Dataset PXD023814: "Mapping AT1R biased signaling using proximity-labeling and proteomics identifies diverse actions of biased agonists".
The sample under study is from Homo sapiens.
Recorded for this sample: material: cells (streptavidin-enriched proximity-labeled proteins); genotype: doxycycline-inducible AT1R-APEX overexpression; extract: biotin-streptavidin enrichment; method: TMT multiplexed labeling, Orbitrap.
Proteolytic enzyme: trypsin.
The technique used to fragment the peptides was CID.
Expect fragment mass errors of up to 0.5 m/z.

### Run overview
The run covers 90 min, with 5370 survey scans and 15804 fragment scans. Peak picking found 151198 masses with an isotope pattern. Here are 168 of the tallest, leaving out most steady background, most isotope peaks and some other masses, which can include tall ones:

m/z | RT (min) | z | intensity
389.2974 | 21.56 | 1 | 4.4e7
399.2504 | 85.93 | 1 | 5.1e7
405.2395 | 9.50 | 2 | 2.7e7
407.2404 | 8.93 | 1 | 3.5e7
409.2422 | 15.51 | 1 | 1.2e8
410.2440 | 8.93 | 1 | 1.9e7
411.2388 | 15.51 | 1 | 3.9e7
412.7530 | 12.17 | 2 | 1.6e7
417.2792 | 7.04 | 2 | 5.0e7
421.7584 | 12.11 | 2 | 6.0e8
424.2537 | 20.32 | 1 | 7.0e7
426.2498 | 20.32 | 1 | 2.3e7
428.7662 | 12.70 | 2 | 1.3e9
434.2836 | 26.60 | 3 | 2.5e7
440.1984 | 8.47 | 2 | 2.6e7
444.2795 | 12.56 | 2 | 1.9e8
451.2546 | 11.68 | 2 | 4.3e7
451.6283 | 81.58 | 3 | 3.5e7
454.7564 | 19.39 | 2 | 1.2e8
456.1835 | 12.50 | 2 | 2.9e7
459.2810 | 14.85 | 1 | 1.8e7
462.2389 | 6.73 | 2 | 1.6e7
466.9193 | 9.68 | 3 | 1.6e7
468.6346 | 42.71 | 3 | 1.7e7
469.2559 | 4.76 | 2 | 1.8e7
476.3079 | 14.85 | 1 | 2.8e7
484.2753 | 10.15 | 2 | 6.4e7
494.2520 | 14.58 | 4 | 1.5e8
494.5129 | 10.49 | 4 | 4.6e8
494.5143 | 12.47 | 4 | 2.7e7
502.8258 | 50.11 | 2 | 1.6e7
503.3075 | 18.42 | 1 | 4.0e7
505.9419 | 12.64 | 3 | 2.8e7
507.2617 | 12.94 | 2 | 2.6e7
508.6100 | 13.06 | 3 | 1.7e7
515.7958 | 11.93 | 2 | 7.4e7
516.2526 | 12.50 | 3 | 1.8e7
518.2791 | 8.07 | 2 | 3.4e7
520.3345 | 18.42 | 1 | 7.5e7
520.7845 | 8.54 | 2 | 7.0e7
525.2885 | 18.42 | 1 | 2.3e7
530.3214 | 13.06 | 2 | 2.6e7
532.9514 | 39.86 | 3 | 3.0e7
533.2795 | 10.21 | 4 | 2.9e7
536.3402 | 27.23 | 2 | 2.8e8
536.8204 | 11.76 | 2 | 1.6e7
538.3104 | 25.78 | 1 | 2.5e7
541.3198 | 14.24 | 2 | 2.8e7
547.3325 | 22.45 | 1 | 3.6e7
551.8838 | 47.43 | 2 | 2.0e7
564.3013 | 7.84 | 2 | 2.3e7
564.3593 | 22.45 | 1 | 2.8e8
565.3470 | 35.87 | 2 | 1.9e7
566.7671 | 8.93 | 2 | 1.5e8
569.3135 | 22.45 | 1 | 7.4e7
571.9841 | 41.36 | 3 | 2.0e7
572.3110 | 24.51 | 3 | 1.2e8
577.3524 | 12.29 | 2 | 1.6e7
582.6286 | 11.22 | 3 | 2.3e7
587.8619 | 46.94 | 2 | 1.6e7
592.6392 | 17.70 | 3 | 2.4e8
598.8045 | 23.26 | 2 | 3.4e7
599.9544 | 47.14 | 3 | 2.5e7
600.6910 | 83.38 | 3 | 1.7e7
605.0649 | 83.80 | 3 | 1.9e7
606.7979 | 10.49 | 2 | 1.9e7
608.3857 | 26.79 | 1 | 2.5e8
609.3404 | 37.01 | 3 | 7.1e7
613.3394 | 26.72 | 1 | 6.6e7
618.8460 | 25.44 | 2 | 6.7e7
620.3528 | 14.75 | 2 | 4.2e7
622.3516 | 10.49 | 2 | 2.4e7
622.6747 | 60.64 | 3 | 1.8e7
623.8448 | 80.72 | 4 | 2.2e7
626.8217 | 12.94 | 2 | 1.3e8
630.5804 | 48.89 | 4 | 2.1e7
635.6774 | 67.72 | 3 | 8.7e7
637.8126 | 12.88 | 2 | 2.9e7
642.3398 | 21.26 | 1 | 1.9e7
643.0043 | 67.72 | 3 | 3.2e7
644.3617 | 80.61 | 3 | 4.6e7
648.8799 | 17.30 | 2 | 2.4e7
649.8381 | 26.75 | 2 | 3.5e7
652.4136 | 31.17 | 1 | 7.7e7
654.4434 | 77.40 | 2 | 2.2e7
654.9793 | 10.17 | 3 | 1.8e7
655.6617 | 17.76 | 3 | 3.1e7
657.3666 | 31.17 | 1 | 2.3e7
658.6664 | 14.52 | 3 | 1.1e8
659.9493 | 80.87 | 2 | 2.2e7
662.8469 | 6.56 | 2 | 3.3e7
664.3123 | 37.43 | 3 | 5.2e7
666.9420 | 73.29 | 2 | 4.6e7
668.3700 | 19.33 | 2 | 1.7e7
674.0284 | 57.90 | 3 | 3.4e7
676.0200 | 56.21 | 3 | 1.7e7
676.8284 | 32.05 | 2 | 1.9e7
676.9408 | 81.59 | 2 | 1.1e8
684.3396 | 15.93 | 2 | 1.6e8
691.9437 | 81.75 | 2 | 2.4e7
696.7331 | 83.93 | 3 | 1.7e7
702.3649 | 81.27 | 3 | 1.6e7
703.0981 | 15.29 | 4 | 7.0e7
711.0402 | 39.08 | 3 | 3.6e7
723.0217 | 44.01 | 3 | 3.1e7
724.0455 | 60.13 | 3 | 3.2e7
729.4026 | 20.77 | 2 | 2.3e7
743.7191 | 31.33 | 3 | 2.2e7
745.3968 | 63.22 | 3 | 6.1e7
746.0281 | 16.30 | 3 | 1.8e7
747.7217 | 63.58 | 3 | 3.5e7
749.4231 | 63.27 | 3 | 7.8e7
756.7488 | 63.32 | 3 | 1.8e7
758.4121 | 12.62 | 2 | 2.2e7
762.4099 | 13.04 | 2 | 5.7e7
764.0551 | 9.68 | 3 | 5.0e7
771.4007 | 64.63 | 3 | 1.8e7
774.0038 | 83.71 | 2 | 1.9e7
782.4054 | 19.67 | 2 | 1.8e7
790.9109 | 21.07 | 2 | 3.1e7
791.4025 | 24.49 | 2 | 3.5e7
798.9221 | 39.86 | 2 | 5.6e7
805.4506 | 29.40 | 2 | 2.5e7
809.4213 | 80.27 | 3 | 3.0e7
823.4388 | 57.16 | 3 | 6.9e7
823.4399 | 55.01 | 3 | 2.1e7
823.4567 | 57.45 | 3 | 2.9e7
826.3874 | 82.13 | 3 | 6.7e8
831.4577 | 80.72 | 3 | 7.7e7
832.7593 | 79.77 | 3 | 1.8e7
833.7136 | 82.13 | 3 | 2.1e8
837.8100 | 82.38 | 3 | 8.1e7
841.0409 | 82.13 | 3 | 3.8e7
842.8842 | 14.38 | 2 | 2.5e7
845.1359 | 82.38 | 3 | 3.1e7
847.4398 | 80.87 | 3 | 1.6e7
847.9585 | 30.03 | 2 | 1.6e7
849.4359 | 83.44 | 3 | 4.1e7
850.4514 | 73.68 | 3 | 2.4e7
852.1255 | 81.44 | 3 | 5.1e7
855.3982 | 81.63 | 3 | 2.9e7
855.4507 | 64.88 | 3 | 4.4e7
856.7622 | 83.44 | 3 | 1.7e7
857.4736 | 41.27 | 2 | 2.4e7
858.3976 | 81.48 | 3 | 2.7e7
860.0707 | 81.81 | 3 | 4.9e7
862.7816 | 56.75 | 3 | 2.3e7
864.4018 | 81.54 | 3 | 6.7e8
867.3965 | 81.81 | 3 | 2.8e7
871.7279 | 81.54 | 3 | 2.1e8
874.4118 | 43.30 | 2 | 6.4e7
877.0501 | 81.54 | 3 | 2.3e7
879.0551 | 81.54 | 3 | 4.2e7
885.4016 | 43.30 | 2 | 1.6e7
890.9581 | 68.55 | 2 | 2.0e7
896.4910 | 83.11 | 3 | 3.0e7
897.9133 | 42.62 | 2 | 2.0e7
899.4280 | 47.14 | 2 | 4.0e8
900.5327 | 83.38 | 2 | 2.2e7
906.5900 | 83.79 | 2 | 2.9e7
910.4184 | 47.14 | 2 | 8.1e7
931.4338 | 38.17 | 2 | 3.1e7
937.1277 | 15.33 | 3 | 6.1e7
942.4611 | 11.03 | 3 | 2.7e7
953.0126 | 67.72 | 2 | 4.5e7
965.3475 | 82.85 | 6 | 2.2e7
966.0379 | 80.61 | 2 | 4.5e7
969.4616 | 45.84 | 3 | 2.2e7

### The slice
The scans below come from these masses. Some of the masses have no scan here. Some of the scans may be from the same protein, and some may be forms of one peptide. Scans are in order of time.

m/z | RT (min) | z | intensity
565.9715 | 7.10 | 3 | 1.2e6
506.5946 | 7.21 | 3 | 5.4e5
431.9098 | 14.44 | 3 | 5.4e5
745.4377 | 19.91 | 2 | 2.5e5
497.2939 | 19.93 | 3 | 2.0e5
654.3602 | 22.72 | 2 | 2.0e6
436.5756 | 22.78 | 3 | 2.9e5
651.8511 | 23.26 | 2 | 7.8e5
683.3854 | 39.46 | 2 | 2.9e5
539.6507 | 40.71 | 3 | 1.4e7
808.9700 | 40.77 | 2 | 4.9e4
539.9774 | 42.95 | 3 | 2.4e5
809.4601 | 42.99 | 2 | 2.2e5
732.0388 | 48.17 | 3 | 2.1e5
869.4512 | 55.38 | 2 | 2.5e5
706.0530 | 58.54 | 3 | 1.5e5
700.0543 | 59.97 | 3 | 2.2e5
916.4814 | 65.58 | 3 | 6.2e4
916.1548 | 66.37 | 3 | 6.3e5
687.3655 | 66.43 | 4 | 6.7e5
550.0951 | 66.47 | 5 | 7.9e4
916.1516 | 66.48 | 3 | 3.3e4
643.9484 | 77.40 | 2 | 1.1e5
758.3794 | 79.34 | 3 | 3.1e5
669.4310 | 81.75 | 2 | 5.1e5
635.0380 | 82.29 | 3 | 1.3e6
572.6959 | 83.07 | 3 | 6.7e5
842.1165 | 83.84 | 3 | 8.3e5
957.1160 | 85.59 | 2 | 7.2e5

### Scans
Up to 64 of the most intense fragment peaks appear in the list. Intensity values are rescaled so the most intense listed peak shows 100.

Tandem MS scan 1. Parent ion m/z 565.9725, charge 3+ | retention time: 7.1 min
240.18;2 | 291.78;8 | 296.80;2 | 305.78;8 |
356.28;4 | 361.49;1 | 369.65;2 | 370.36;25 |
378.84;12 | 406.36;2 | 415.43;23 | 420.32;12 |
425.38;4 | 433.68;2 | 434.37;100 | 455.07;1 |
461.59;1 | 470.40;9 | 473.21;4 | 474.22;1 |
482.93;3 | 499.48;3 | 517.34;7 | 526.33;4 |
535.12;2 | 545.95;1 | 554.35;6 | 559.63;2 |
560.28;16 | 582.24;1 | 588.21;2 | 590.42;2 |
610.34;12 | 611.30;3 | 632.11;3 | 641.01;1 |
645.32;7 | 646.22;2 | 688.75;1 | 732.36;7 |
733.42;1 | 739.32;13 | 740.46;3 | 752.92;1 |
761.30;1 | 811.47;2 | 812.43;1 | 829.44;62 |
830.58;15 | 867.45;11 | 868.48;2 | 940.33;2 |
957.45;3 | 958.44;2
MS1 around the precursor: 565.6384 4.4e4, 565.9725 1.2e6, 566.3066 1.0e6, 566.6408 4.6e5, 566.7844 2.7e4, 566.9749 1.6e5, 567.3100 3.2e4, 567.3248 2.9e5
Peak annotations:
m/z 645.32: y6
m/z 732.36: y7 +S
m/z 829.44: y8 +P
m/z 415.43: y8(2+)
m/z 957.45: y9 +Q
m/z 473.21: b3 +(+229.16)-VGS
m/z 610.34: b4 +H
m/z 305.78: b4(2+)
m/z 739.32: b5 +E
m/z 370.36: b5(2+)
m/z 867.45: b6 +Q
m/z 434.37: b6(2+)
m/z 482.93: b7(2+) +P
m/z 526.33: b8(2+) +S
m/z 590.42: b10(2+) +GA
m/z 811.47: y8-H2O
m/z 406.36: y8-H2O(2+)
m/z 470.40: y9-H2O(2+)
m/z 560.28: precursor-H2O(3+)
m/z 474.22: b3 M+1
m/z 611.30: b4 M+1
m/z 646.22: y6 M+1
m/z 733.42: y7 M+1
m/z 740.46: b5 M+1
m/z 812.43: y8-H2O M+1
m/z 830.58: y8 M+1
m/z 868.48: b6 M+1
m/z 958.44: y9 M+1
Suggested sequence: (+229.16)-VGSHEQPSGATLQR
Estimated confidence: 99%
Competing matches: none in contention
Source protein: Protein MTSS 2 (MTSS2, Q765P7)

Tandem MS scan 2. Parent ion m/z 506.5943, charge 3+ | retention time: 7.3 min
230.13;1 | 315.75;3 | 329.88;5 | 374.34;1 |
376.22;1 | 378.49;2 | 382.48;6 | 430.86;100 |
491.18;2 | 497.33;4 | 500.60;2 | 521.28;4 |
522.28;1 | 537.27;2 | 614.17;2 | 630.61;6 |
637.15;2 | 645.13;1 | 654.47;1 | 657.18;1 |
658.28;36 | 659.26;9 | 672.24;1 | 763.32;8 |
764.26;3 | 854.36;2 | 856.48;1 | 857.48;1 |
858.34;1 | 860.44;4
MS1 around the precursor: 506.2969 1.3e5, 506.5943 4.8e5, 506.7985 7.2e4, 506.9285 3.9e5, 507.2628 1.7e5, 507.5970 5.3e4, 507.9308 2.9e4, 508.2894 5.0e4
Peak annotations:
m/z 537.27: y5
m/z 763.32: y7 +PE
m/z 382.48: y7(2+)
m/z 860.44: y8 +P
m/z 430.86: y8(2+)
m/z 521.28: b2 +(+229.16)-YQ
m/z 658.28: b3 +H
m/z 329.88: b3(2+)
m/z 378.49: b4(2+) +P
m/z 500.60: precursor-H2O(3+)
m/z 522.28: b2 M+1
m/z 659.26: b3 M+1
m/z 764.26: y7 M+1
Suggested sequence: (+229.16)-YQHPPEYGAAR
Estimated confidence: 99%
Competing matches: none in contention
Source protein: Angiomotin (AMOT, Q4VCS5)

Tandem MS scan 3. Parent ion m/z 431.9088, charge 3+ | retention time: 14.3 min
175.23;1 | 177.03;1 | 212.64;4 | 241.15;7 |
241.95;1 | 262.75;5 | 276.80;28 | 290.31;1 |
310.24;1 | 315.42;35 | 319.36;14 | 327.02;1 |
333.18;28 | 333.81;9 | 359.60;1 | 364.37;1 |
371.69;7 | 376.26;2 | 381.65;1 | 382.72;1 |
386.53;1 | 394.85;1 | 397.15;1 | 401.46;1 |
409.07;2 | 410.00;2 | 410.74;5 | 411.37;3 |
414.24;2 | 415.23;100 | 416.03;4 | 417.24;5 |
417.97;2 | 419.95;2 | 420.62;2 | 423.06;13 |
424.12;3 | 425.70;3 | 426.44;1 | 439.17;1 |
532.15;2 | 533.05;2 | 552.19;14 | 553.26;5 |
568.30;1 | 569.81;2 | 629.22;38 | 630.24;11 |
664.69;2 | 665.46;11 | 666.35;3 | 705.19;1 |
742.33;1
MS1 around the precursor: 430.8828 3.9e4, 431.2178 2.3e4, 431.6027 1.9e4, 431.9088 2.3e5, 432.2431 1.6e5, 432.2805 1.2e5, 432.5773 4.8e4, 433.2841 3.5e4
Peak annotations:
m/z 417.24: y3 +LER
m/z 532.15: y4 +D
m/z 629.22: y5 +P
m/z 315.42: y5(2+)
m/z 371.69: y6(2+) +L
m/z 212.64: b2(2+) +(+229.16)-GH
m/z 241.15: b3(2+) +G
m/z 552.19: b4 +A
m/z 276.80: b4(2+)
m/z 665.46: b5 +L
m/z 333.18: b5(2+)
m/z 553.26: b4 M+1
m/z 630.24: y5 M+1
m/z 666.35: b5 M+1
Suggested sequence: (+229.16)-GHGALPDLER
Estimated confidence: 99%
Competing matches: none in contention
Source protein: Transmembrane protein 132E (TMEM132E, Q6IEE7)

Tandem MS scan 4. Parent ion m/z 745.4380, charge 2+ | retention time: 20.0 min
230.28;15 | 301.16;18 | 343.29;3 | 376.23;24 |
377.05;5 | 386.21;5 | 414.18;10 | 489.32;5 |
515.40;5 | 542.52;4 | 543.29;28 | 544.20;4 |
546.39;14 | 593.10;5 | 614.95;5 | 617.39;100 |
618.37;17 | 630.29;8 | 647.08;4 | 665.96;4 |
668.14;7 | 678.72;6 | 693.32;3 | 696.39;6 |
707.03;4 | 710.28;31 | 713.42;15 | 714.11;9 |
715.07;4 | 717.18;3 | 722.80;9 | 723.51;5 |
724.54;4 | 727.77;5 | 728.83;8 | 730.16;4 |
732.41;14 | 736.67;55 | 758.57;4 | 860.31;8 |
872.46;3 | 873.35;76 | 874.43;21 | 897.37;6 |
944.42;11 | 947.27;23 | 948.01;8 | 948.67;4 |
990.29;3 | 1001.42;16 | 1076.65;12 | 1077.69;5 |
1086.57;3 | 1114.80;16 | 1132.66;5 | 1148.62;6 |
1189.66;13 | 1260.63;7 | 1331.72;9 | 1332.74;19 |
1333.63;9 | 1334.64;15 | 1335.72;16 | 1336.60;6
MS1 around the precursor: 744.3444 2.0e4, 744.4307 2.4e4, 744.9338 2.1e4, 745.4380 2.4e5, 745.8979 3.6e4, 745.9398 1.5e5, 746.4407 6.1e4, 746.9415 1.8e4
Peak annotations:
m/z 376.23: y1 +K(+229.16)
m/z 489.32: y2 +I
m/z 546.39: y3 +G
m/z 617.39: y4 +A
m/z 732.41: y5 +D
m/z 1076.65: y8 +ESQ
m/z 1189.66: y9 +I
m/z 301.16: b1 +(+229.16)-A
m/z 414.18: b2 +I
m/z 543.29: b3 +E
m/z 630.29: b4 +S
m/z 873.35: b6 +QD
m/z 944.42: b7 +A
m/z 1001.42: b8 +G
m/z 386.21: a2
m/z 515.40: a3
m/z 1086.57: a9
m/z 736.67: precursor-H2O(2+)
m/z 377.05: y1 M+1
m/z 544.20: b3 M+1
m/z 618.37: y4 M+1
m/z 874.43: b6 M+1
m/z 1077.69: y8 M+1
Suggested sequence: (+229.16)-AIESQDAGIK(+229.16)
Estimated confidence: 99%
Competing matches: none in contention
Source protein: Synaptosomal-associated protein 23 (SNAP23, O00161)

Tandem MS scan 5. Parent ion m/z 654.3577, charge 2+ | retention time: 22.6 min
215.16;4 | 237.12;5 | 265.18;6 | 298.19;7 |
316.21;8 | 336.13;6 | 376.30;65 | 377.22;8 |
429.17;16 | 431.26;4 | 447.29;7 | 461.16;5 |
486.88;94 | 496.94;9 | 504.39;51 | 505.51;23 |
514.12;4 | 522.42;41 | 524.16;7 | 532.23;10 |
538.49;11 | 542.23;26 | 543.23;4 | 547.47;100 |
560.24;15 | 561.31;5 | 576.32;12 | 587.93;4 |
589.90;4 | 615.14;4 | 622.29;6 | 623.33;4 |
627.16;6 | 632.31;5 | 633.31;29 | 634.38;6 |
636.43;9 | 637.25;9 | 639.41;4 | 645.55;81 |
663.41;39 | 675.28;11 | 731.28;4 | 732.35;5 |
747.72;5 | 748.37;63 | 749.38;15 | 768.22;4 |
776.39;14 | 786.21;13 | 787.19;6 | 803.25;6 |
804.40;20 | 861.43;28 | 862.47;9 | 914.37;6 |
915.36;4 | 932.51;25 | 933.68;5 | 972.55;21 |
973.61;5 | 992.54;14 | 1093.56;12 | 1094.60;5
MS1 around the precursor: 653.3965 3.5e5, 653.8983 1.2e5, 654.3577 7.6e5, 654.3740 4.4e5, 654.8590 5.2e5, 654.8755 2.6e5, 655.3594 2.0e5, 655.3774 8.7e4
Peak annotations:
m/z 376.30: y1 +K(+229.16)
m/z 504.39: y2 +Q
m/z 633.31: y3 +E
m/z 748.37: y4 +D
m/z 861.43: y5 +L
m/z 431.26: y5(2+)
m/z 992.54: y6 +M
m/z 496.94: y6(2+)
m/z 1093.56: y7 +T
m/z 547.47: y7(2+)
m/z 215.16: b2 +TI
m/z 316.21: b3 +T
m/z 447.29: b4 +M
m/z 560.24: b5 +L
m/z 675.28: b6 +D
m/z 804.40: b7 +E
m/z 932.51: b8 +Q
m/z 731.28: y4-NH3
m/z 538.49: y7-H2O(2+)
m/z 298.19: b3-H2O
m/z 429.17: b4-H2O
m/z 542.23: b5-H2O
m/z 914.37: b8-H2O
m/z 776.39: a7
m/z 645.55: precursor-H2O(2+)
m/z 377.22: y1 M+1
m/z 505.51: y2 M+1
m/z 543.23: b5-H2O M+1
m/z 561.31: b5 M+1
m/z 634.38: y3 M+1
m/z 749.38: y4 M+1
m/z 862.47: y5 M+1
m/z 933.68: b8 M+1
m/z 1094.60: y7 M+1
Suggested sequence: TITMLDEQK(+229.16)
Estimated confidence: 99%
Competing matches: none in contention
Source protein: Synaptosomal-associated protein 23 (SNAP23, O00161)

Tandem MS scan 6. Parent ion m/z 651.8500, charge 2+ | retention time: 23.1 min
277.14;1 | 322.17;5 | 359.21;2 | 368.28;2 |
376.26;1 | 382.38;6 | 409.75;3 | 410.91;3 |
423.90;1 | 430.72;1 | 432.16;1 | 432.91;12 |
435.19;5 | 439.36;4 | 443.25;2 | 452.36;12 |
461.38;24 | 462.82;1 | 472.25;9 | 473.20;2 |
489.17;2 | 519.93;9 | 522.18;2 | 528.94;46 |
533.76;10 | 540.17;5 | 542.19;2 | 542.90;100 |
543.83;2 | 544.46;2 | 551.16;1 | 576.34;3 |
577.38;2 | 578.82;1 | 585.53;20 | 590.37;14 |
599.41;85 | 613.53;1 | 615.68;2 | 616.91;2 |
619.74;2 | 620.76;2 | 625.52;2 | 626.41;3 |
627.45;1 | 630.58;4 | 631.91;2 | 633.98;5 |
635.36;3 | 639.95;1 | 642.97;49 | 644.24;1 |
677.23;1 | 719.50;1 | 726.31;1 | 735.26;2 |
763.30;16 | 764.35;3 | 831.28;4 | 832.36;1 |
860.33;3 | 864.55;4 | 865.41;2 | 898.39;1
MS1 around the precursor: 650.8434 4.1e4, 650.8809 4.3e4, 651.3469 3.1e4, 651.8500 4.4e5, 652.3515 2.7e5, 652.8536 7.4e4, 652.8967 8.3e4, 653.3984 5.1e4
Peak annotations:
m/z 439.36: y4
m/z 540.17: y5 +T
m/z 831.28: y8 +PGH
m/z 359.21: b1 +(+229.16)-E
m/z 472.25: b2 +L
m/z 626.41: b4 +PG
m/z 763.30: b5 +H
m/z 864.55: b6 +T
m/z 432.91: b6(2+)
m/z 461.38: b7(2+) +G
m/z 542.90: b8(2+) +Y
m/z 599.41: b9(2+) +L
m/z 522.18: y5-H2O
m/z 452.36: b7-H2O(2+)
m/z 590.37: b9-H2O(2+)
m/z 642.97: precursor-H2O(2+)
m/z 473.20: b2 M+1
m/z 627.45: b4 M+1
m/z 764.35: b5 M+1
m/z 832.36: y8 M+1
m/z 865.41: b6 M+1
Suggested sequence: (+229.16)-ELPGHTGYLS
Estimated confidence: 99%
Competing matches: none in contention
Source protein: Guanine nucleotide-binding protein G(I)/G(S)/G(T) subunit beta-2 (GNB2, P62879) (or a close relative)

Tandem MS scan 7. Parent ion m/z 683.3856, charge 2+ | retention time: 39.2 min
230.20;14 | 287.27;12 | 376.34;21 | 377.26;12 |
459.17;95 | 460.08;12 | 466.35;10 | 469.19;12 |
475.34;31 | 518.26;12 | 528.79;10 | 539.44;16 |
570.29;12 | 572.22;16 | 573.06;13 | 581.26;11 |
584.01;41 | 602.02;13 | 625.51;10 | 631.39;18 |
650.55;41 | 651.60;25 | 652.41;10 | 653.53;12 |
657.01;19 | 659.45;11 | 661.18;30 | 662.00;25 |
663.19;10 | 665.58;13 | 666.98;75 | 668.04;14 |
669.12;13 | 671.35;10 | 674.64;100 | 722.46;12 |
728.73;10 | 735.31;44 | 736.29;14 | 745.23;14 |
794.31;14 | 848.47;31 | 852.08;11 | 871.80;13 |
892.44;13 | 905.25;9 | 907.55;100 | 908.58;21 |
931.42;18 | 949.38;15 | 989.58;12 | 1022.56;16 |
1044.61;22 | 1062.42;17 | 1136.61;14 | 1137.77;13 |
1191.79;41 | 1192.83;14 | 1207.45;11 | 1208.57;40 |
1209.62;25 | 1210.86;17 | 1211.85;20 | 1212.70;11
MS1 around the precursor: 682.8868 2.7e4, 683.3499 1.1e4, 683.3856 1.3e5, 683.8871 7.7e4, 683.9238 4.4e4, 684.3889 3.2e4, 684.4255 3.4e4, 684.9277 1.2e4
Peak annotations:
m/z 518.26: y4
m/z 631.39: y5 +I
m/z 794.31: y6 +Y
m/z 907.55: y7 +L
m/z 1022.56: y8 +D
m/z 459.17: b2 +(+229.16)-ND
m/z 572.22: b3 +L
m/z 735.31: b4 +Y
m/z 848.47: b5 +I
m/z 949.38: b6 +T
m/z 1191.79: b8 +IE
m/z 931.42: b6-H2O
m/z 1044.61: b7-H2O
m/z 674.64: precursor-H2O(2+)
m/z 460.08: b2 M+1
m/z 736.29: b4 M+1
m/z 908.58: y7 M+1
m/z 1192.83: b8 M+1
Suggested sequence: (+229.16)-NDLYITIER
Estimated confidence: 99%
Competing matches: none in contention
Source protein: Dedicator of cytokinesis protein 4 (DOCK4, Q8N1I0)

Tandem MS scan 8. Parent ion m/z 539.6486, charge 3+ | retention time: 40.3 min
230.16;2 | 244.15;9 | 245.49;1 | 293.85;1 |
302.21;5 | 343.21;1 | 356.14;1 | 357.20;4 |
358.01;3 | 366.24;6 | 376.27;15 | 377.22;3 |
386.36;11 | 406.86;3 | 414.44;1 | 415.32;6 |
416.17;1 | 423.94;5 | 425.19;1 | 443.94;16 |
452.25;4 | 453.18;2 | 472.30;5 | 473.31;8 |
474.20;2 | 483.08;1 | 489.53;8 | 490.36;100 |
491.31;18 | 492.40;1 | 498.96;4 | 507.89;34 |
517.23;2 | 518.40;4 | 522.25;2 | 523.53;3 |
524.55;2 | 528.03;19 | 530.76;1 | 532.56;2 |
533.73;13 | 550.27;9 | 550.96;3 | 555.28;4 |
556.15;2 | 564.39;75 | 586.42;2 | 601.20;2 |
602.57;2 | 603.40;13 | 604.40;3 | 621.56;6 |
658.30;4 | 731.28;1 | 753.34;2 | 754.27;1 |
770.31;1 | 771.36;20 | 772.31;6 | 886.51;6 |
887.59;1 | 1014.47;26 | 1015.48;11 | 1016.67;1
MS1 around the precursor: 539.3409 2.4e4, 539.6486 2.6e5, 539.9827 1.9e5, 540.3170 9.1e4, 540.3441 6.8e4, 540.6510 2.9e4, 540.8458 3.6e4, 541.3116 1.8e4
Peak annotations:
m/z 376.27: y1 +K(+229.16)
m/z 490.36: y2 +N
m/z 603.40: y3 +I
m/z 302.21: y3(2+)
m/z 366.24: y4(2+) +Q
m/z 423.94: y5(2+) +D
m/z 658.30: b4
m/z 771.36: b5 +L
m/z 386.36: b5(2+)
m/z 886.51: b6 +D
m/z 443.94: b6(2+)
m/z 1014.47: b7 +Q
m/z 507.89: b7(2+)
m/z 564.39: b8(2+) +I
m/z 621.56: b9(2+) +N
m/z 473.31: y2-NH3
m/z 586.42: y3-NH3
m/z 498.96: b7-H2O(2+)
m/z 555.28: b8-H2O(2+)
m/z 533.73: precursor-H2O(3+)
m/z 474.20: y2-NH3 M+1
m/z 491.31: y2 M+1
m/z 604.40: y3 M+1
m/z 772.31: b5 M+1
m/z 887.59: b6 M+1
m/z 1015.48: b7 M+1
Suggested sequence: (+229.16)-IEEGLDQINK(+229.16)
Estimated confidence: 99%
Competing matches: none in contention
Source protein: Synaptosomal-associated protein 23 (SNAP23, O00161)

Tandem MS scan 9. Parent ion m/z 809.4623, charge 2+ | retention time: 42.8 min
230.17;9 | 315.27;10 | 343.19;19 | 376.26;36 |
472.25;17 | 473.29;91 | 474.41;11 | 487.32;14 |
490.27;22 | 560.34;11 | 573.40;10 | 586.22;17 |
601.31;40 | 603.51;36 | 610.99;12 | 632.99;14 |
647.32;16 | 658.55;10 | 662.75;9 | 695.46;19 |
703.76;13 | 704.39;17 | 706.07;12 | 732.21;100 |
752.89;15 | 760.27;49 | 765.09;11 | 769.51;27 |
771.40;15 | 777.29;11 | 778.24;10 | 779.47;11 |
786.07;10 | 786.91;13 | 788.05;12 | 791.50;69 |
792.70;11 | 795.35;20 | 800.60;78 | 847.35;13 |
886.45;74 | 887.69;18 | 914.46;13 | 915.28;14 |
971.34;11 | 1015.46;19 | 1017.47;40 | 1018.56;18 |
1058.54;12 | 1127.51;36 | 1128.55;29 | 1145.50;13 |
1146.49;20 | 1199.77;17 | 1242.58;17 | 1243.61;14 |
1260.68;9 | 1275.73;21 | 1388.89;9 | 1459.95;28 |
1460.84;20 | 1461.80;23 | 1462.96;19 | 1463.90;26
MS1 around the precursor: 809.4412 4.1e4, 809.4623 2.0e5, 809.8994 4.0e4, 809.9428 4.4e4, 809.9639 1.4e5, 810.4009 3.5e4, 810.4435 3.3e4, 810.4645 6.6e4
Relative to scan 8, the neutral mass is about 0.99 Da heavier. The peaks in common include scan 8's b5, b6, y1, y2 and y3.
Peak annotations:
m/z 376.26: y1 +K(+229.16)
m/z 490.27: y2 +N
m/z 603.51: y3 +I
m/z 732.21: y4 +Q(+0.98)
m/z 847.35: y5 +D
m/z 1017.47: y7 +GL
m/z 1146.49: y8 +E
m/z 1275.73: y9 +E
m/z 343.19: b1 +(+229.16)-I
m/z 472.25: b2 +E
m/z 601.31: b3 +E
m/z 771.40: b5 +GL
m/z 886.45: b6 +D
m/z 1015.46: b7 +Q(+0.98)
m/z 1242.58: b9 +IN
m/z 473.29: y2-NH3
m/z 315.27: a1
m/z 573.40: a3
m/z 800.60: precursor-H2O(2+)
m/z 474.41: y2-NH3 M+1
m/z 1018.56: y7 M+1
m/z 1243.61: b9 M+1
Suggested sequence: (+229.16)-IEEGLDQ(+0.98)INK(+229.16)
Estimated confidence: 99%
Competing matches: none in contention
Source protein: Synaptosomal-associated protein 23 (SNAP23, O00161)

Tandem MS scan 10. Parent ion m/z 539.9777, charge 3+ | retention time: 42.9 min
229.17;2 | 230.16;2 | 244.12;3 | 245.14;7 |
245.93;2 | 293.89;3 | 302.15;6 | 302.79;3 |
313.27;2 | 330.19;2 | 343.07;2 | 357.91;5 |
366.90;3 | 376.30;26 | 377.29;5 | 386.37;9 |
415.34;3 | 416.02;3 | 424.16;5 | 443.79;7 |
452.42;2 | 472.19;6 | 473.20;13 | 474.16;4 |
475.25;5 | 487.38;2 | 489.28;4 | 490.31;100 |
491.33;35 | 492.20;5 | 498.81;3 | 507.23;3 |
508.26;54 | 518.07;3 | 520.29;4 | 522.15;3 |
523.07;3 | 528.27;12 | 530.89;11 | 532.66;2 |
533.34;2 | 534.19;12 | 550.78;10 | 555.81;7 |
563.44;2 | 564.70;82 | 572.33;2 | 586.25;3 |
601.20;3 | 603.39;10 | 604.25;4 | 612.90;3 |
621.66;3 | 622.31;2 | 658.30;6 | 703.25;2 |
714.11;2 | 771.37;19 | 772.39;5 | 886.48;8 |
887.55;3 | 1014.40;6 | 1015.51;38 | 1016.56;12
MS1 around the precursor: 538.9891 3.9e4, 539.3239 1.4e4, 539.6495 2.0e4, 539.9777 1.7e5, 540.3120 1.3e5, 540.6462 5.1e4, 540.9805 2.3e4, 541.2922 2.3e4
Same neutral mass as scan 9, at another charge and at about the same time. The peaks in common include scan 9's b5, b6, b7, y1, y2 and y3.
Peak annotations:
m/z 376.30: y1 +K(+229.16)
m/z 490.31: y2 +N
m/z 603.39: y3 +I
m/z 302.15: y3(2+)
m/z 424.16: y5(2+) +DQ(+0.98)
m/z 658.30: b4
m/z 771.37: b5 +L
m/z 386.37: b5(2+)
m/z 886.48: b6 +D
m/z 443.79: b6(2+)
m/z 1015.51: b7 +Q(+0.98)
m/z 508.26: b7(2+)
m/z 564.70: b8(2+) +I
m/z 473.20: y2-NH3
m/z 555.81: b8-H2O(2+)
m/z 534.19: precursor-H2O(3+)
m/z 474.16: y2-NH3 M+1
m/z 491.33: y2 M+1
m/z 604.25: y3 M+1
m/z 772.39: b5 M+1
m/z 887.55: b6 M+1
m/z 1016.56: b7 M+1
Suggested sequence: (+229.16)-IEEGLDQ(+0.98)INK(+229.16)
Estimated confidence: 95%
Competing matches: none in contention
Source protein: Synaptosomal-associated protein 23 (SNAP23, O00161)

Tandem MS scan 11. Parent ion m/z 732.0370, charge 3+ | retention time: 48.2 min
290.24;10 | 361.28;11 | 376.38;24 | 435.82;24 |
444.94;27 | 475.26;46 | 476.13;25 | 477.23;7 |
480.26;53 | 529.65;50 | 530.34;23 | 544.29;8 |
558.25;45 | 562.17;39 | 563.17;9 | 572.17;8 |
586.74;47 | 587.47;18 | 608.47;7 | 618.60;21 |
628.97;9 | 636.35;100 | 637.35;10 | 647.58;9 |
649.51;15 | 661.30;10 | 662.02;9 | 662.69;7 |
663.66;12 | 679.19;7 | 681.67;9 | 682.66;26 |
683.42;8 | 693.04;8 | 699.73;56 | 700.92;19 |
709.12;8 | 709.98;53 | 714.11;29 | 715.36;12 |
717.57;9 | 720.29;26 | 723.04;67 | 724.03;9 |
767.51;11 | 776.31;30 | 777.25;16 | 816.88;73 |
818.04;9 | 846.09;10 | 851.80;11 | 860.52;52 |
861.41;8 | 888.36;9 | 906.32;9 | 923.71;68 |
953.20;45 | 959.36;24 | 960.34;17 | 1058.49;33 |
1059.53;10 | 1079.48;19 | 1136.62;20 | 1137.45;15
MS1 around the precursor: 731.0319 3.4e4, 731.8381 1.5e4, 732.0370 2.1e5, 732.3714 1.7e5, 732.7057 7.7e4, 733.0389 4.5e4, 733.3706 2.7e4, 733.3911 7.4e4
Peak annotations:
m/z 290.24: y2 +DR
m/z 361.28: y3 +A
m/z 475.26: y4 +N
m/z 562.17: y5 +S
m/z 661.30: y6 +V
m/z 776.31: y7 +D
m/z 1079.48: y10 +GVF
m/z 1136.62: y11 +G
m/z 618.60: y12(2+) +V
m/z 888.36: b8
m/z 959.36: b9 +A
m/z 1058.49: b10 +V
m/z 529.65: b10(2+)
m/z 558.25: b11(2+) +G
m/z 586.74: b12(2+) +G
m/z 636.35: b13(2+) +V
m/z 709.98: b14(2+) +F
m/z 767.51: b15(2+) +D
m/z 816.88: b16(2+) +V
m/z 860.52: b17(2+) +S
m/z 953.20: b19(2+) +NA
m/z 906.32: y8-NH3
m/z 563.17: y5 M+1
m/z 777.25: y7 M+1
m/z 960.34: b9 M+1
m/z 1059.53: b10 M+1
m/z 1137.45: y11 M+1
Suggested sequence: (+229.16)-GTGGVDTAAVGGVFDVSNADR
Estimated confidence: 99%
Competing matches: none in contention
Source protein: Creatine kinase B-type (CKB, P12277)

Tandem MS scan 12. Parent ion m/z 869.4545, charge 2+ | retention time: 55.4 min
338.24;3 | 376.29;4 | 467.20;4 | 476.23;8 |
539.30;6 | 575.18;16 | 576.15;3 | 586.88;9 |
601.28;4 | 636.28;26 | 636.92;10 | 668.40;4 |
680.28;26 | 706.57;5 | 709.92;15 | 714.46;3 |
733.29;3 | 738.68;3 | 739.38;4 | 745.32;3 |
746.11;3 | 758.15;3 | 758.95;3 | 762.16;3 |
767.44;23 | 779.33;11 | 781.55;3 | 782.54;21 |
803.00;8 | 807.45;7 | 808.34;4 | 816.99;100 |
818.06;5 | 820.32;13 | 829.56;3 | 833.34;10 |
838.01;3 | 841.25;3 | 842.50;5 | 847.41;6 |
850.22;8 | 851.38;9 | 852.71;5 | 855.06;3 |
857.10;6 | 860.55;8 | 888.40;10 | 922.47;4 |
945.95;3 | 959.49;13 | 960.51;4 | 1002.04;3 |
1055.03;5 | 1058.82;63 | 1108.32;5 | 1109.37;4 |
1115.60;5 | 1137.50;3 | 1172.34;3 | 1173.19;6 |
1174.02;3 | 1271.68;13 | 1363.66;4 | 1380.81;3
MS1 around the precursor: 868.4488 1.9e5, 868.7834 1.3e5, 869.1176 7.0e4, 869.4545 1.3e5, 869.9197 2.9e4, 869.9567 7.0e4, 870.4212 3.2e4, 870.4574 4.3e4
Relative to scan 11, this peptide measures about 456.19 Da lighter. Shared peaks include that scan's b8 and b9. Moved by the same mass: scan 11's y11 to 680.28 (y7 here).
Peak annotations:
m/z 467.20: y4
m/z 680.28: y7 +GGV
m/z 779.33: y8 +V
m/z 1137.50: y12
m/z 601.28: b5
m/z 888.40: b8 +DTA
m/z 959.49: b9 +A
m/z 1115.60: b11 +VG
m/z 1271.68: b13 +GV
m/z 960.51: b9 M+1
Suggested sequence: (+229.16)-GTGGVDTAAVGGVFDVS
Estimated confidence: 99%
Competing matches: none in contention
Source protein: Creatine kinase B-type (CKB, P12277)

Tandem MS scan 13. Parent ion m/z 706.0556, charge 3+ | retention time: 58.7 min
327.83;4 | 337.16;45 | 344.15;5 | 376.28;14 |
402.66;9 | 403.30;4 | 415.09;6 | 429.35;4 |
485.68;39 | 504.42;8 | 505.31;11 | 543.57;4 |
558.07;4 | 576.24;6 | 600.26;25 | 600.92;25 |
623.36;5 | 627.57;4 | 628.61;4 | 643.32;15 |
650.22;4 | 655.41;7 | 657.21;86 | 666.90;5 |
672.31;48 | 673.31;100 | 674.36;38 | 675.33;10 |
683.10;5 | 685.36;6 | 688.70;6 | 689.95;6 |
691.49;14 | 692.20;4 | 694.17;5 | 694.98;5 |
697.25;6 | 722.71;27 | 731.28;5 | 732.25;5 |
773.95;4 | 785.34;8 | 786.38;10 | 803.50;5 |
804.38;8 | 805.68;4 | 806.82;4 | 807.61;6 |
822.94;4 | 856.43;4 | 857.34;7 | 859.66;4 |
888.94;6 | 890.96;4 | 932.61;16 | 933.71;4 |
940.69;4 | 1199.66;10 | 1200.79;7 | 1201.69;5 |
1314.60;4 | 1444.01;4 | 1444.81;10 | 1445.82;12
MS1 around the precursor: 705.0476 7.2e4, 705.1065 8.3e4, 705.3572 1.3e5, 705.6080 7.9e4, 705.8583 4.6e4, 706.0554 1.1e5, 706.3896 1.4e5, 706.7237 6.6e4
Peak annotations:
m/z 376.28: y1 +K(+229.16)
m/z 504.42: y2 +Q
m/z 672.31: y4 +PA
m/z 337.16: y4(2+)
m/z 803.50: y5 +M
m/z 402.66: y5(2+)
m/z 822.94: y13(2+)
m/z 600.26: b3 +(+229.16)-LEQ
m/z 786.38: b5 +GQ(+0.98)
m/z 857.34: b6 +A
m/z 485.68: b7(2+) +I
m/z 600.92: b9(2+) +DD
m/z 1444.81: b11 +LM
m/z 722.71: b11(2+)
m/z 655.41: y4-NH3
m/z 785.34: y5-H2O
m/z 657.21: b10(2+) or b4
Suggested sequence: (+229.16)-LEQGQ(+0.98)AIDDLMPAQK(+229.16)
Estimated confidence: 65%
Competing matches: (+229.16)-LEQ(+0.98)GQAIDDLMPAQK(+229.16) (10%); (+229.16)-LEQGQAIDDLMPAQ(+0.98)K(+229.16) (10%)
The doubt is over which residue is modified.
Source protein: Creatine kinase B-type (CKB, P12277)

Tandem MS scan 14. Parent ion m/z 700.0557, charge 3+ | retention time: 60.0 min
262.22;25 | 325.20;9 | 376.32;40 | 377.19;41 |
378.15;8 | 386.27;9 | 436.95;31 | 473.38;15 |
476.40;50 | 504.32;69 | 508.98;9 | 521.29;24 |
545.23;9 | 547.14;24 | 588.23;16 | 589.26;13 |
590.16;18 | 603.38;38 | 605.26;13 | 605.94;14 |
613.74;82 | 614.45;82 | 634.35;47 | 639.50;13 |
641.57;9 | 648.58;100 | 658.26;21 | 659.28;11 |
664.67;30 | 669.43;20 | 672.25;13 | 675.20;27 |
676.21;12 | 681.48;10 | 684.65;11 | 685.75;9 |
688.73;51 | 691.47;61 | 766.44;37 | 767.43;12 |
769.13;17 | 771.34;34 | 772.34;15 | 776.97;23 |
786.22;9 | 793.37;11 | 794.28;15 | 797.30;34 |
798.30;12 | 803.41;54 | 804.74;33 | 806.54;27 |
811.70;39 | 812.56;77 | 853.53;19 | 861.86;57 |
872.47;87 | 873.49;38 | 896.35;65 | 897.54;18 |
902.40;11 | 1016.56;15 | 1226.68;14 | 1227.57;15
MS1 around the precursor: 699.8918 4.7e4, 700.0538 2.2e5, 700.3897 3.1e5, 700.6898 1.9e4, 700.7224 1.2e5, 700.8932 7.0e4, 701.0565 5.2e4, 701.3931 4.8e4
Peak annotations:
m/z 262.22: y2 +SR
m/z 377.19: y3 +D
m/z 476.40: y4 +V
m/z 547.14: y5 +A
m/z 675.20: y6 +Q
m/z 803.41: y7 +Q
m/z 902.40: y8 +V
m/z 1016.56: y9 +N
m/z 508.98: y9(2+)
m/z 1226.68: y11 +PL
m/z 613.74: y11(2+)
m/z 664.67: y12(2+) +T
m/z 545.23: b3 +(+229.16)-GEE
m/z 658.26: b4 +I
m/z 771.34: b5 +L
m/z 872.47: b6 +T
m/z 648.58: b10(2+)
m/z 861.86: b14(2+)
m/z 639.50: b10-H2O(2+)
m/z 378.15: y3 M+1
m/z 659.28: b4 M+1
m/z 676.21: y6 M+1
m/z 772.34: b5 M+1
m/z 873.49: b6 M+1
Suggested sequence: (+229.16)-GEEILTPLNVQQAVDSR
Estimated confidence: 99%
Competing matches: none in contention
Source protein: Unconventional myosin-X (MYO10, Q9HD67)

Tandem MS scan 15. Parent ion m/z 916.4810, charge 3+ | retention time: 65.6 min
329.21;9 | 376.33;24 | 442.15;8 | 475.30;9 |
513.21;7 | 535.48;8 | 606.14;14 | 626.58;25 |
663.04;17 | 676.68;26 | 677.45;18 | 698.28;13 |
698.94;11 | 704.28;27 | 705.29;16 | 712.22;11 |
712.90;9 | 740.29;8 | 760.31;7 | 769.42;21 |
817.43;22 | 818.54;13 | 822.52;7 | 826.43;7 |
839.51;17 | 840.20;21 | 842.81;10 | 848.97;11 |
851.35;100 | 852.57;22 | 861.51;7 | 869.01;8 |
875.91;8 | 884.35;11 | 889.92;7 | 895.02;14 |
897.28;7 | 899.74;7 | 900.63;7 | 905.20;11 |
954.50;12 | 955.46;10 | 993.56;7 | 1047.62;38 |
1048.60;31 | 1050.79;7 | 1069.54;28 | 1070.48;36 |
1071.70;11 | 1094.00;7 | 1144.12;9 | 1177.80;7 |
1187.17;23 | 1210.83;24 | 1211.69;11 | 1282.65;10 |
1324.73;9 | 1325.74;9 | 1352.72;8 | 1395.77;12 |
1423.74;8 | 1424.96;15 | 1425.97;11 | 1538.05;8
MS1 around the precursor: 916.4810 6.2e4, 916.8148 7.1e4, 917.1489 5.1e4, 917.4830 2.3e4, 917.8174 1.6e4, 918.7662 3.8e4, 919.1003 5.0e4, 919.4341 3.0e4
Peak annotations:
m/z 376.33: y1 +K(+229.16)
m/z 475.30: y2 +V
m/z 1047.62: y7
m/z 606.14: y8(2+) +Y
m/z 1324.73: y9 +N
m/z 663.04: y9(2+)
m/z 1395.77: y10 +A
m/z 698.28: y10(2+)
m/z 840.20: y13(2+) +PDA
m/z 897.28: y14(2+) +D
m/z 329.21: b1 +(+229.16)-V
m/z 442.15: b2 +I
m/z 513.21: b3 +A
m/z 626.58: b4 +I
m/z 740.29: b5 +N
m/z 839.51: b6 +V
m/z 954.50: b7 +D
m/z 1069.54: b8 +D
m/z 535.48: b8(2+)
m/z 1352.72: b11 +PDA
m/z 1423.74: b12 +A
m/z 1538.05: b13 +N
m/z 769.42: b13(2+)
m/z 851.35: b14(2+) +Y
m/z 822.52: b6-NH3
m/z 760.31: b13-H2O(2+)
m/z 1070.48: b18-H2O(2+)
m/z 1177.80: b20-H2O(2+)
m/z 1048.60: y7 M+1
m/z 1325.74: y9 M+1
Suggested sequence: (+229.16)-VIAINVDDPDAANYNDIN(+0.98)DVK(+229.16)
Estimated confidence: 50%
Competing matches: (+229.16)-VIAINVDDPDAANYN(+0.98)DINDVK(+229.16) (45%)
The doubt is over which residue is modified.
Source protein: Inorganic pyrophosphatase (PPA1, Q15181)

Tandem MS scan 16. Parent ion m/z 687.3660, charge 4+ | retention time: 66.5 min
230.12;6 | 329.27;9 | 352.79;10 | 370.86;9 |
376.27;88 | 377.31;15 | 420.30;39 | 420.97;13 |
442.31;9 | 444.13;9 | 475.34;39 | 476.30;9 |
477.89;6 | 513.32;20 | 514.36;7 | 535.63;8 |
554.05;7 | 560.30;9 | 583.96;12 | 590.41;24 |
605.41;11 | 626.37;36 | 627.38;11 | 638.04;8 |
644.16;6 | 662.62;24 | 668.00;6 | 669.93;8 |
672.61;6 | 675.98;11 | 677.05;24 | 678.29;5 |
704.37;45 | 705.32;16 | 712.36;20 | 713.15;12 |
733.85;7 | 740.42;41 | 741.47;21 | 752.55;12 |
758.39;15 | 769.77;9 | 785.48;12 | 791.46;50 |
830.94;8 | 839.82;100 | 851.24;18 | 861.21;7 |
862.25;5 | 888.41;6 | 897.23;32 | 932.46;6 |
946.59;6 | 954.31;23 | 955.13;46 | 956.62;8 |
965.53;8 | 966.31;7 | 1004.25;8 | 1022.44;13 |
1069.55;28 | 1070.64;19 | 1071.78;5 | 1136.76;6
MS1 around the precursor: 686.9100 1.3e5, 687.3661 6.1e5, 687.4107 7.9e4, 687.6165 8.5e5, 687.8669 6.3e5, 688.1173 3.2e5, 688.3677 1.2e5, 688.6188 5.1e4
Peak annotations:
m/z 376.27: y1 +K(+229.16)
m/z 475.34: y2 +V
m/z 590.41: y3 +D
m/z 704.37: y4 +N
m/z 352.79: y4(2+)
m/z 932.46: y6 +DI
m/z 605.41: y8(2+) +YN
m/z 733.85: y11(2+) +AAN
m/z 839.82: y13(2+) +PD
m/z 897.23: y14(2+) +D
m/z 954.31: y15(2+) +D
m/z 1004.25: y16(2+) +V
m/z 329.27: b1 +(+229.16)-V
m/z 442.31: b2 +I
m/z 513.32: b3 +A
m/z 626.37: b4 +I
m/z 740.42: b5 +N
m/z 370.86: b5(2+)
m/z 420.30: b6(2+) +V
m/z 1069.55: b8 +DD
m/z 583.96: b9(2+) +P
m/z 677.05: b11(2+) +DA
m/z 712.36: b12(2+) +A
m/z 851.24: b14(2+) +NY
m/z 965.53: b16(2+) +ND
m/z 1022.44: b17(2+) +I
m/z 1136.76: b19(2+) +ND
m/z 668.00: b11-H2O(2+)
m/z 956.62: b16-H2O(2+)
m/z 377.31: y1 M+1
m/z 476.30: y2 M+1
m/z 514.36: b3 M+1
m/z 627.38: b4 M+1
m/z 705.32: y4 M+1
m/z 741.47: b5 M+1
m/z 1070.64: b8 M+1
Suggested sequence: (+229.16)-VIAINVDDPDAANYNDINDVK(+229.16)
Estimated confidence: 99%
Competing matches: none in contention
Source protein: Inorganic pyrophosphatase (PPA1, Q15181)

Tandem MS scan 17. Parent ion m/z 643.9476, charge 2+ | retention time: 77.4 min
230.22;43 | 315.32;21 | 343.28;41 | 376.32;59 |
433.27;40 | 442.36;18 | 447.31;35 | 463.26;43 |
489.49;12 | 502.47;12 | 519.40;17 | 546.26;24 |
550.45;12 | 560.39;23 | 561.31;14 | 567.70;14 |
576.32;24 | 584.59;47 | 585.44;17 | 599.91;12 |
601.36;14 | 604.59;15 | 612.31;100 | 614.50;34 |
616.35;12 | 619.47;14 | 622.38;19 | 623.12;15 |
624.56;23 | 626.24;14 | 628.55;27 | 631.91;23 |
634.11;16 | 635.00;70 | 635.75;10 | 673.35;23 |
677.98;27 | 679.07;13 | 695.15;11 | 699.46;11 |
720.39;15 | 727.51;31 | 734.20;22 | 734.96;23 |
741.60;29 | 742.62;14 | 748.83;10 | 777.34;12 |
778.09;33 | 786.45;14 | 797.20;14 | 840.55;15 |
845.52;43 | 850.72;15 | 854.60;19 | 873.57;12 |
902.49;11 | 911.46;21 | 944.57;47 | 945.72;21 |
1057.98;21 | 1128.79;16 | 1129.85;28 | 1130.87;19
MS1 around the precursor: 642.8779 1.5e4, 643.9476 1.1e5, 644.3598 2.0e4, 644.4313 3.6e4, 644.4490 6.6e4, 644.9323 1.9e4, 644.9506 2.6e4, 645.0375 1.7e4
Peak annotations:
m/z 376.32: y1 +K(+229.16)
m/z 447.31: y2 +A
m/z 560.39: y3 +L
m/z 673.35: y4 +L
m/z 786.45: y5 +L
m/z 873.57: y6 +S
m/z 944.57: y7 +A
m/z 343.28: b1 +(+229.16)-I
m/z 614.50: b4 +ASL
m/z 727.51: b5 +L
m/z 840.55: b6 +L
m/z 315.32: a1
m/z 699.46: a5
m/z 635.00: precursor-H2O(2+)
m/z 945.72: y7 M+1
Suggested sequence: (+229.16)-IASLLLAK(+229.16)
Estimated confidence: 99%
Competing matches: none in contention
Source protein: Probable E3 ubiquitin-protein ligase HECTD4 (HECTD4, Q9Y4D8)

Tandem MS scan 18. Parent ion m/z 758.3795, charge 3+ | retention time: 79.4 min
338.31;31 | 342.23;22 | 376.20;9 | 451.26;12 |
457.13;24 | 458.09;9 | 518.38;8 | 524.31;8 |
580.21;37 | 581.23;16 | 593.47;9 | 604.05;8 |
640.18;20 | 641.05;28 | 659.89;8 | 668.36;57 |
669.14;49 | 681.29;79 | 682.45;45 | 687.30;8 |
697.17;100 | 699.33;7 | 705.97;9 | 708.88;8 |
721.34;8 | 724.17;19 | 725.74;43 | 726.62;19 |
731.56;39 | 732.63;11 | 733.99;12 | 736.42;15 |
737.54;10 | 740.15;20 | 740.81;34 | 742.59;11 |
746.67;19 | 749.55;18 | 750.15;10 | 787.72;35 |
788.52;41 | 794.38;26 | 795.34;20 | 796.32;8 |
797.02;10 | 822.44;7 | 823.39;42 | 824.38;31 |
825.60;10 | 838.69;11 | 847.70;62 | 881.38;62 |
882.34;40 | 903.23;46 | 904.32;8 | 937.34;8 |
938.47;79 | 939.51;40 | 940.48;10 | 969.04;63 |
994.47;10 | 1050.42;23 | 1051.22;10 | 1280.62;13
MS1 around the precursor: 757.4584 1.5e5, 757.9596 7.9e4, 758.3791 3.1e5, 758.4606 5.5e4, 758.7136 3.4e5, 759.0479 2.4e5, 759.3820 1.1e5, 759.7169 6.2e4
Peak annotations:
m/z 338.31: y2 +YR
m/z 451.26: y3 +L
m/z 580.21: y4 +E
m/z 681.29: y5 +T
m/z 794.38: y6 +I
m/z 881.38: y7 +S
m/z 994.47: y8 +I
m/z 668.36: y11(2+) +PED
m/z 725.74: y12(2+) +D
m/z 724.17: b4
m/z 823.39: b5 +V
m/z 938.47: b6 +D
m/z 518.38: b7(2+) +P
m/z 640.18: b9(2+) +ED
m/z 697.17: b10(2+) +I
m/z 740.81: b11(2+) +S
m/z 797.02: b12(2+) +I
m/z 847.70: b13(2+) +T
m/z 1050.42: b16(2+) +ELY
m/z 731.56: b11-H2O(2+)
m/z 581.23: y4 M+1
m/z 682.45: y5 M+1
m/z 882.34: y7 M+1
m/z 939.51: b6 M+1
Suggested sequence: (+229.16)-EYAMVDPEDISITELYR
Estimated confidence: 99%
Competing matches: none in contention
Source protein: Dedicator of cytokinesis protein 4 (DOCK4, Q8N1I0)

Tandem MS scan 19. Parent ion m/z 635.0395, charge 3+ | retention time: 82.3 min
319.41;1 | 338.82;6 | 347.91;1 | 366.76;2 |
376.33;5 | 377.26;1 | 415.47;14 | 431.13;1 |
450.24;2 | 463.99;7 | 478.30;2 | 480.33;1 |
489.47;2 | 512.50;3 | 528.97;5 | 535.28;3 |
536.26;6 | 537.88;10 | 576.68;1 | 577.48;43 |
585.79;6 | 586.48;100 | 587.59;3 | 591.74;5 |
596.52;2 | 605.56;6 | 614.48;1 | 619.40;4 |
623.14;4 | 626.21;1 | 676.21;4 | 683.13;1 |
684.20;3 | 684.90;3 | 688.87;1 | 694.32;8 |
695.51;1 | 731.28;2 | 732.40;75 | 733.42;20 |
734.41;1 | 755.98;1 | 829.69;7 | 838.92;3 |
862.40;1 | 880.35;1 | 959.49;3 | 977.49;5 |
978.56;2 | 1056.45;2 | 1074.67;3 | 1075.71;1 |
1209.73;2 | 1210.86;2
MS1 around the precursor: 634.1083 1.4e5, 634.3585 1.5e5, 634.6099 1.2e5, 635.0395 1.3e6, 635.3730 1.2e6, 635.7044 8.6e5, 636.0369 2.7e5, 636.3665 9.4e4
Peak annotations:
m/z 376.33: y1 +K(+229.16)
m/z 536.26: y2 +C(+57.02)
m/z 694.32: y4 +GT
m/z 977.49: y6 +PW
m/z 489.47: y6(2+)
m/z 1074.67: y7 +P
m/z 537.88: y7(2+)
m/z 586.48: y8(2+) +P
m/z 732.40: b4
m/z 829.69: b5 +P
m/z 415.47: b5(2+)
m/z 463.99: b6(2+) +P
m/z 512.50: b7(2+) +P
m/z 1209.73: b8 +W
m/z 605.56: b8(2+)
m/z 959.49: y6-H2O
m/z 577.48: y8-H2O(2+)
m/z 596.52: b8-H2O(2+)
m/z 377.26: y1 M+1
m/z 695.51: y4 M+1
m/z 733.42: b4 M+1
m/z 978.56: y6 M+1
m/z 1075.71: y7 M+1
m/z 1210.86: b8 M+1
Suggested sequence: (+229.16)-LIYLPPPWGTC(+57.02)K(+229.16)
Estimated confidence: 99%
Competing matches: none in contention
Source protein: Acid-sensing ion channel 1 (ASIC1, P78348)

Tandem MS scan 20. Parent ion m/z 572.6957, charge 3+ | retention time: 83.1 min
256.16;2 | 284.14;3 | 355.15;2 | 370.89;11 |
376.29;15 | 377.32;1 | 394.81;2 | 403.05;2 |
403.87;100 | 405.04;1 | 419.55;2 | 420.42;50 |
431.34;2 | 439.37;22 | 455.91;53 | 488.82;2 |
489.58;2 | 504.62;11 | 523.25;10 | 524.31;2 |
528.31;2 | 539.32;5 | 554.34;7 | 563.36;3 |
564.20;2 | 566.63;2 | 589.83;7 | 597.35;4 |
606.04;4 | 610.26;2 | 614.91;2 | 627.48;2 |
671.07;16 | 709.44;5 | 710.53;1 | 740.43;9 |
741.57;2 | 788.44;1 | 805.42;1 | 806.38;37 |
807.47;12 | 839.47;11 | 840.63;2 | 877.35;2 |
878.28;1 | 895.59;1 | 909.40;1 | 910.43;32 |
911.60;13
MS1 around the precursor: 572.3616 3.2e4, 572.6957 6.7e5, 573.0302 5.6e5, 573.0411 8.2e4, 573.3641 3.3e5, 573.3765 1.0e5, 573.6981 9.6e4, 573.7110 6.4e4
Peak annotations:
m/z 376.29: y1 +K(+229.16)
m/z 523.25: y2 +F
m/z 709.44: y3 +W
m/z 806.38: y4 +P
m/z 403.87: y4(2+)
m/z 877.35: y5 +A
m/z 439.37: y5(2+)
m/z 488.82: y6(2+) +V
m/z 627.48: b4
m/z 740.43: b5 +L
m/z 370.89: b5(2+)
m/z 839.47: b6 +V
m/z 420.42: b6(2+)
m/z 910.43: b7 +A
m/z 455.91: b7(2+)
m/z 504.62: b8(2+) +P
m/z 597.35: b9(2+) +W
m/z 671.07: b10(2+) +F
m/z 377.32: y1 M+1
m/z 524.31: y2 M+1
m/z 710.53: y3 M+1
m/z 741.57: b5 M+1
m/z 807.47: y4 M+1
m/z 840.63: b6 M+1
m/z 878.28: y5 M+1
m/z 911.60: b7 M+1
Suggested sequence: (+229.16)-QGVLLVAPWFK(+229.16)
Estimated confidence: 99%
Competing matches: none in contention
Source protein: Solute carrier family 23 member 2 (SLC23A2, Q9UGH3)

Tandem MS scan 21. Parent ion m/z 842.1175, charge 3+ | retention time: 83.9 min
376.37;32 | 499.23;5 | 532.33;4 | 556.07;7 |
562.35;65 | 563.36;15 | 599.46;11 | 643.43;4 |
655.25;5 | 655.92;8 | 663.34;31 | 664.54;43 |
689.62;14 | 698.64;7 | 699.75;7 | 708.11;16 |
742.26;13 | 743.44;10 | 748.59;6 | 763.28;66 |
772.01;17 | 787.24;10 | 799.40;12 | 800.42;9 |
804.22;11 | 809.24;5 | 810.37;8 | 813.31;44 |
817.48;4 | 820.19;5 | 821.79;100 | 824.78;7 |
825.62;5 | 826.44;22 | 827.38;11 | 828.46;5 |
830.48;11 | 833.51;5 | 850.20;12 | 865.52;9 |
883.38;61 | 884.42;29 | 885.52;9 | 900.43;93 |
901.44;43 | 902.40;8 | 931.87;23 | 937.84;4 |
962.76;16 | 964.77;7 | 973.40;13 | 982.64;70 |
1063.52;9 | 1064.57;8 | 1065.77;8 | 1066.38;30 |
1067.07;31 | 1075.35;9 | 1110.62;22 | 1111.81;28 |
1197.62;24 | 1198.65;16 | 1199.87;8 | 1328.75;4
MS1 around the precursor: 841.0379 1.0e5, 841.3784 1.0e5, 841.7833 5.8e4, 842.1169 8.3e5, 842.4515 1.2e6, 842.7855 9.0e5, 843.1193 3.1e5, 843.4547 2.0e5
Peak annotations:
m/z 376.37: y1 +K(+229.16)
m/z 562.35: y2 +W
m/z 663.34: y3 +T
m/z 826.44: y4 +Y
m/z 883.38: y5 +G
m/z 982.64: y6 +V
m/z 664.54: y9(2+) +PTF
m/z 708.11: y10(2+) +S
m/z 813.31: y12(2+) +PI
m/z 787.24: b4
m/z 900.43: b5 +L
m/z 499.23: b6(2+) +P
m/z 1110.62: b7 +I
m/z 1197.62: b8 +S
m/z 599.46: b8(2+)
m/z 772.01: b11(2+) +PTF
m/z 821.79: b12(2+) +V
m/z 850.20: b13(2+) +G
m/z 931.87: b14(2+) +Y
m/z 1075.35: b16(2+) +TW
m/z 865.52: y5-H2O
m/z 689.62: b10-H2O(2+)
m/z 563.36: y2 M+1
m/z 827.38: y4 M+1
m/z 884.42: y5 M+1
m/z 901.44: b5 M+1
m/z 1198.65: b8 M+1
Suggested sequence: (+229.16)-C(+57.02)FSYLPISPTFVGYTWK(+229.16)
Estimated confidence: 99%
Competing matches: none in contention
Source protein: Solute carrier family 23 member 2 (SLC23A2, Q9UGH3)

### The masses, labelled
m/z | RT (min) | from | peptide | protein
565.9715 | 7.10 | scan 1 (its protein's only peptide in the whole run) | (+229.16)-VGSHEQPSGATLQR | MTSS2 (rests on one peptide)
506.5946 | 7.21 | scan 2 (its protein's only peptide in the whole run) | (+229.16)-YQHPPEYGAAR | AMOT (rests on one peptide)
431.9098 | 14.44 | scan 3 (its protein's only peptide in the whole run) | (+229.16)-GHGALPDLER | TMEM132E (rests on one peptide)
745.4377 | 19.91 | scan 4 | (+229.16)-AIESQDAGIK(+229.16) | SNAP23
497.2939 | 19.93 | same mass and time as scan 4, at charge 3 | (+229.16)-AIESQDAGIK(+229.16) | SNAP23
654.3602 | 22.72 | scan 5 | TITMLDEQK(+229.16) | SNAP23
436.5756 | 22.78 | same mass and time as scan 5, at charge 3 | TITMLDEQK(+229.16) | SNAP23
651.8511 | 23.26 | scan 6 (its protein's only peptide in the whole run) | (+229.16)-ELPGHTGYLS | GNB2 (or a close relative) (rests on one peptide)
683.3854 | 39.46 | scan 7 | (+229.16)-NDLYITIER | DOCK4
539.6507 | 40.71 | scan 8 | (+229.16)-IEEGLDQINK(+229.16) | SNAP23
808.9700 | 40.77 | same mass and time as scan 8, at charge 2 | (+229.16)-IEEGLDQINK(+229.16) | SNAP23
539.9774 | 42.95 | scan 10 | (+229.16)-IEEGLDQ(+0.98)INK(+229.16) | SNAP23
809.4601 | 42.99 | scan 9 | (+229.16)-IEEGLDQ(+0.98)INK(+229.16) | SNAP23
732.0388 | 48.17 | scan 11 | (+229.16)-GTGGVDTAAVGGVFDVSNADR | CKB
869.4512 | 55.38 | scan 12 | (+229.16)-GTGGVDTAAVGGVFDVS | CKB
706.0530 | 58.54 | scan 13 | (+229.16)-LEQGQ(+0.98)AIDDLMPAQK(+229.16) (site uncertain) | CKB
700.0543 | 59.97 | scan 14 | (+229.16)-GEEILTPLNVQQAVDSR | MYO10
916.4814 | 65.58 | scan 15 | (+229.16)-VIAINVDDPDAANYNDIN(+0.98)DVK(+229.16) (site uncertain) | PPA1
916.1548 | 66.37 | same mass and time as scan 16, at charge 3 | (+229.16)-VIAINVDDPDAANYNDINDVK(+229.16) | PPA1
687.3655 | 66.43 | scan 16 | (+229.16)-VIAINVDDPDAANYNDINDVK(+229.16) | PPA1
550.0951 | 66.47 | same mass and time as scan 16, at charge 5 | (+229.16)-VIAINVDDPDAANYNDINDVK(+229.16) | PPA1
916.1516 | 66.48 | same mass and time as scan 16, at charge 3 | (+229.16)-VIAINVDDPDAANYNDINDVK(+229.16) | PPA1
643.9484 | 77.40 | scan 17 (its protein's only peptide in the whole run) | (+229.16)-IASLLLAK(+229.16) | HECTD4 (rests on one peptide)
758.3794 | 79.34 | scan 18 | (+229.16)-EYAMVDPEDISITELYR | DOCK4
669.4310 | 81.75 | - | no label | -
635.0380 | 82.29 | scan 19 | (+229.16)-LIYLPPPWGTC(+57.02)K(+229.16) | ASIC1
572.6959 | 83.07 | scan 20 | (+229.16)-QGVLLVAPWFK(+229.16) | SLC23A2
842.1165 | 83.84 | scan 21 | (+229.16)-C(+57.02)FSYLPISPTFVGYTWK(+229.16) | SLC23A2
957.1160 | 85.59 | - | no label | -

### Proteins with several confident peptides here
- Scans 4, 5, 8, 9 and 10: 3 peptides of Synaptosomal-associated protein 23 (SNAP23, O00161). These scans cover residues 31-49 and 55-64 of its 211 residues.
- Scans 7 and 18: 2 peptides of Dedicator of cytokinesis protein 4 (DOCK4, Q8N1I0). These scans cover residues 166-182 and 402-410 of its 1966 residues.
- Scans 11, 12 and 13: 3 peptides of Creatine kinase B-type (CKB, P12277). These scans cover residues 321-341 and 367-381 of its 381 residues.
- Scans 20 and 21: 2 peptides of Solute carrier family 23 member 2 (SLC23A2, Q9UGH3). These scans cover residues 353-363 and 615-631 of its 650 residues.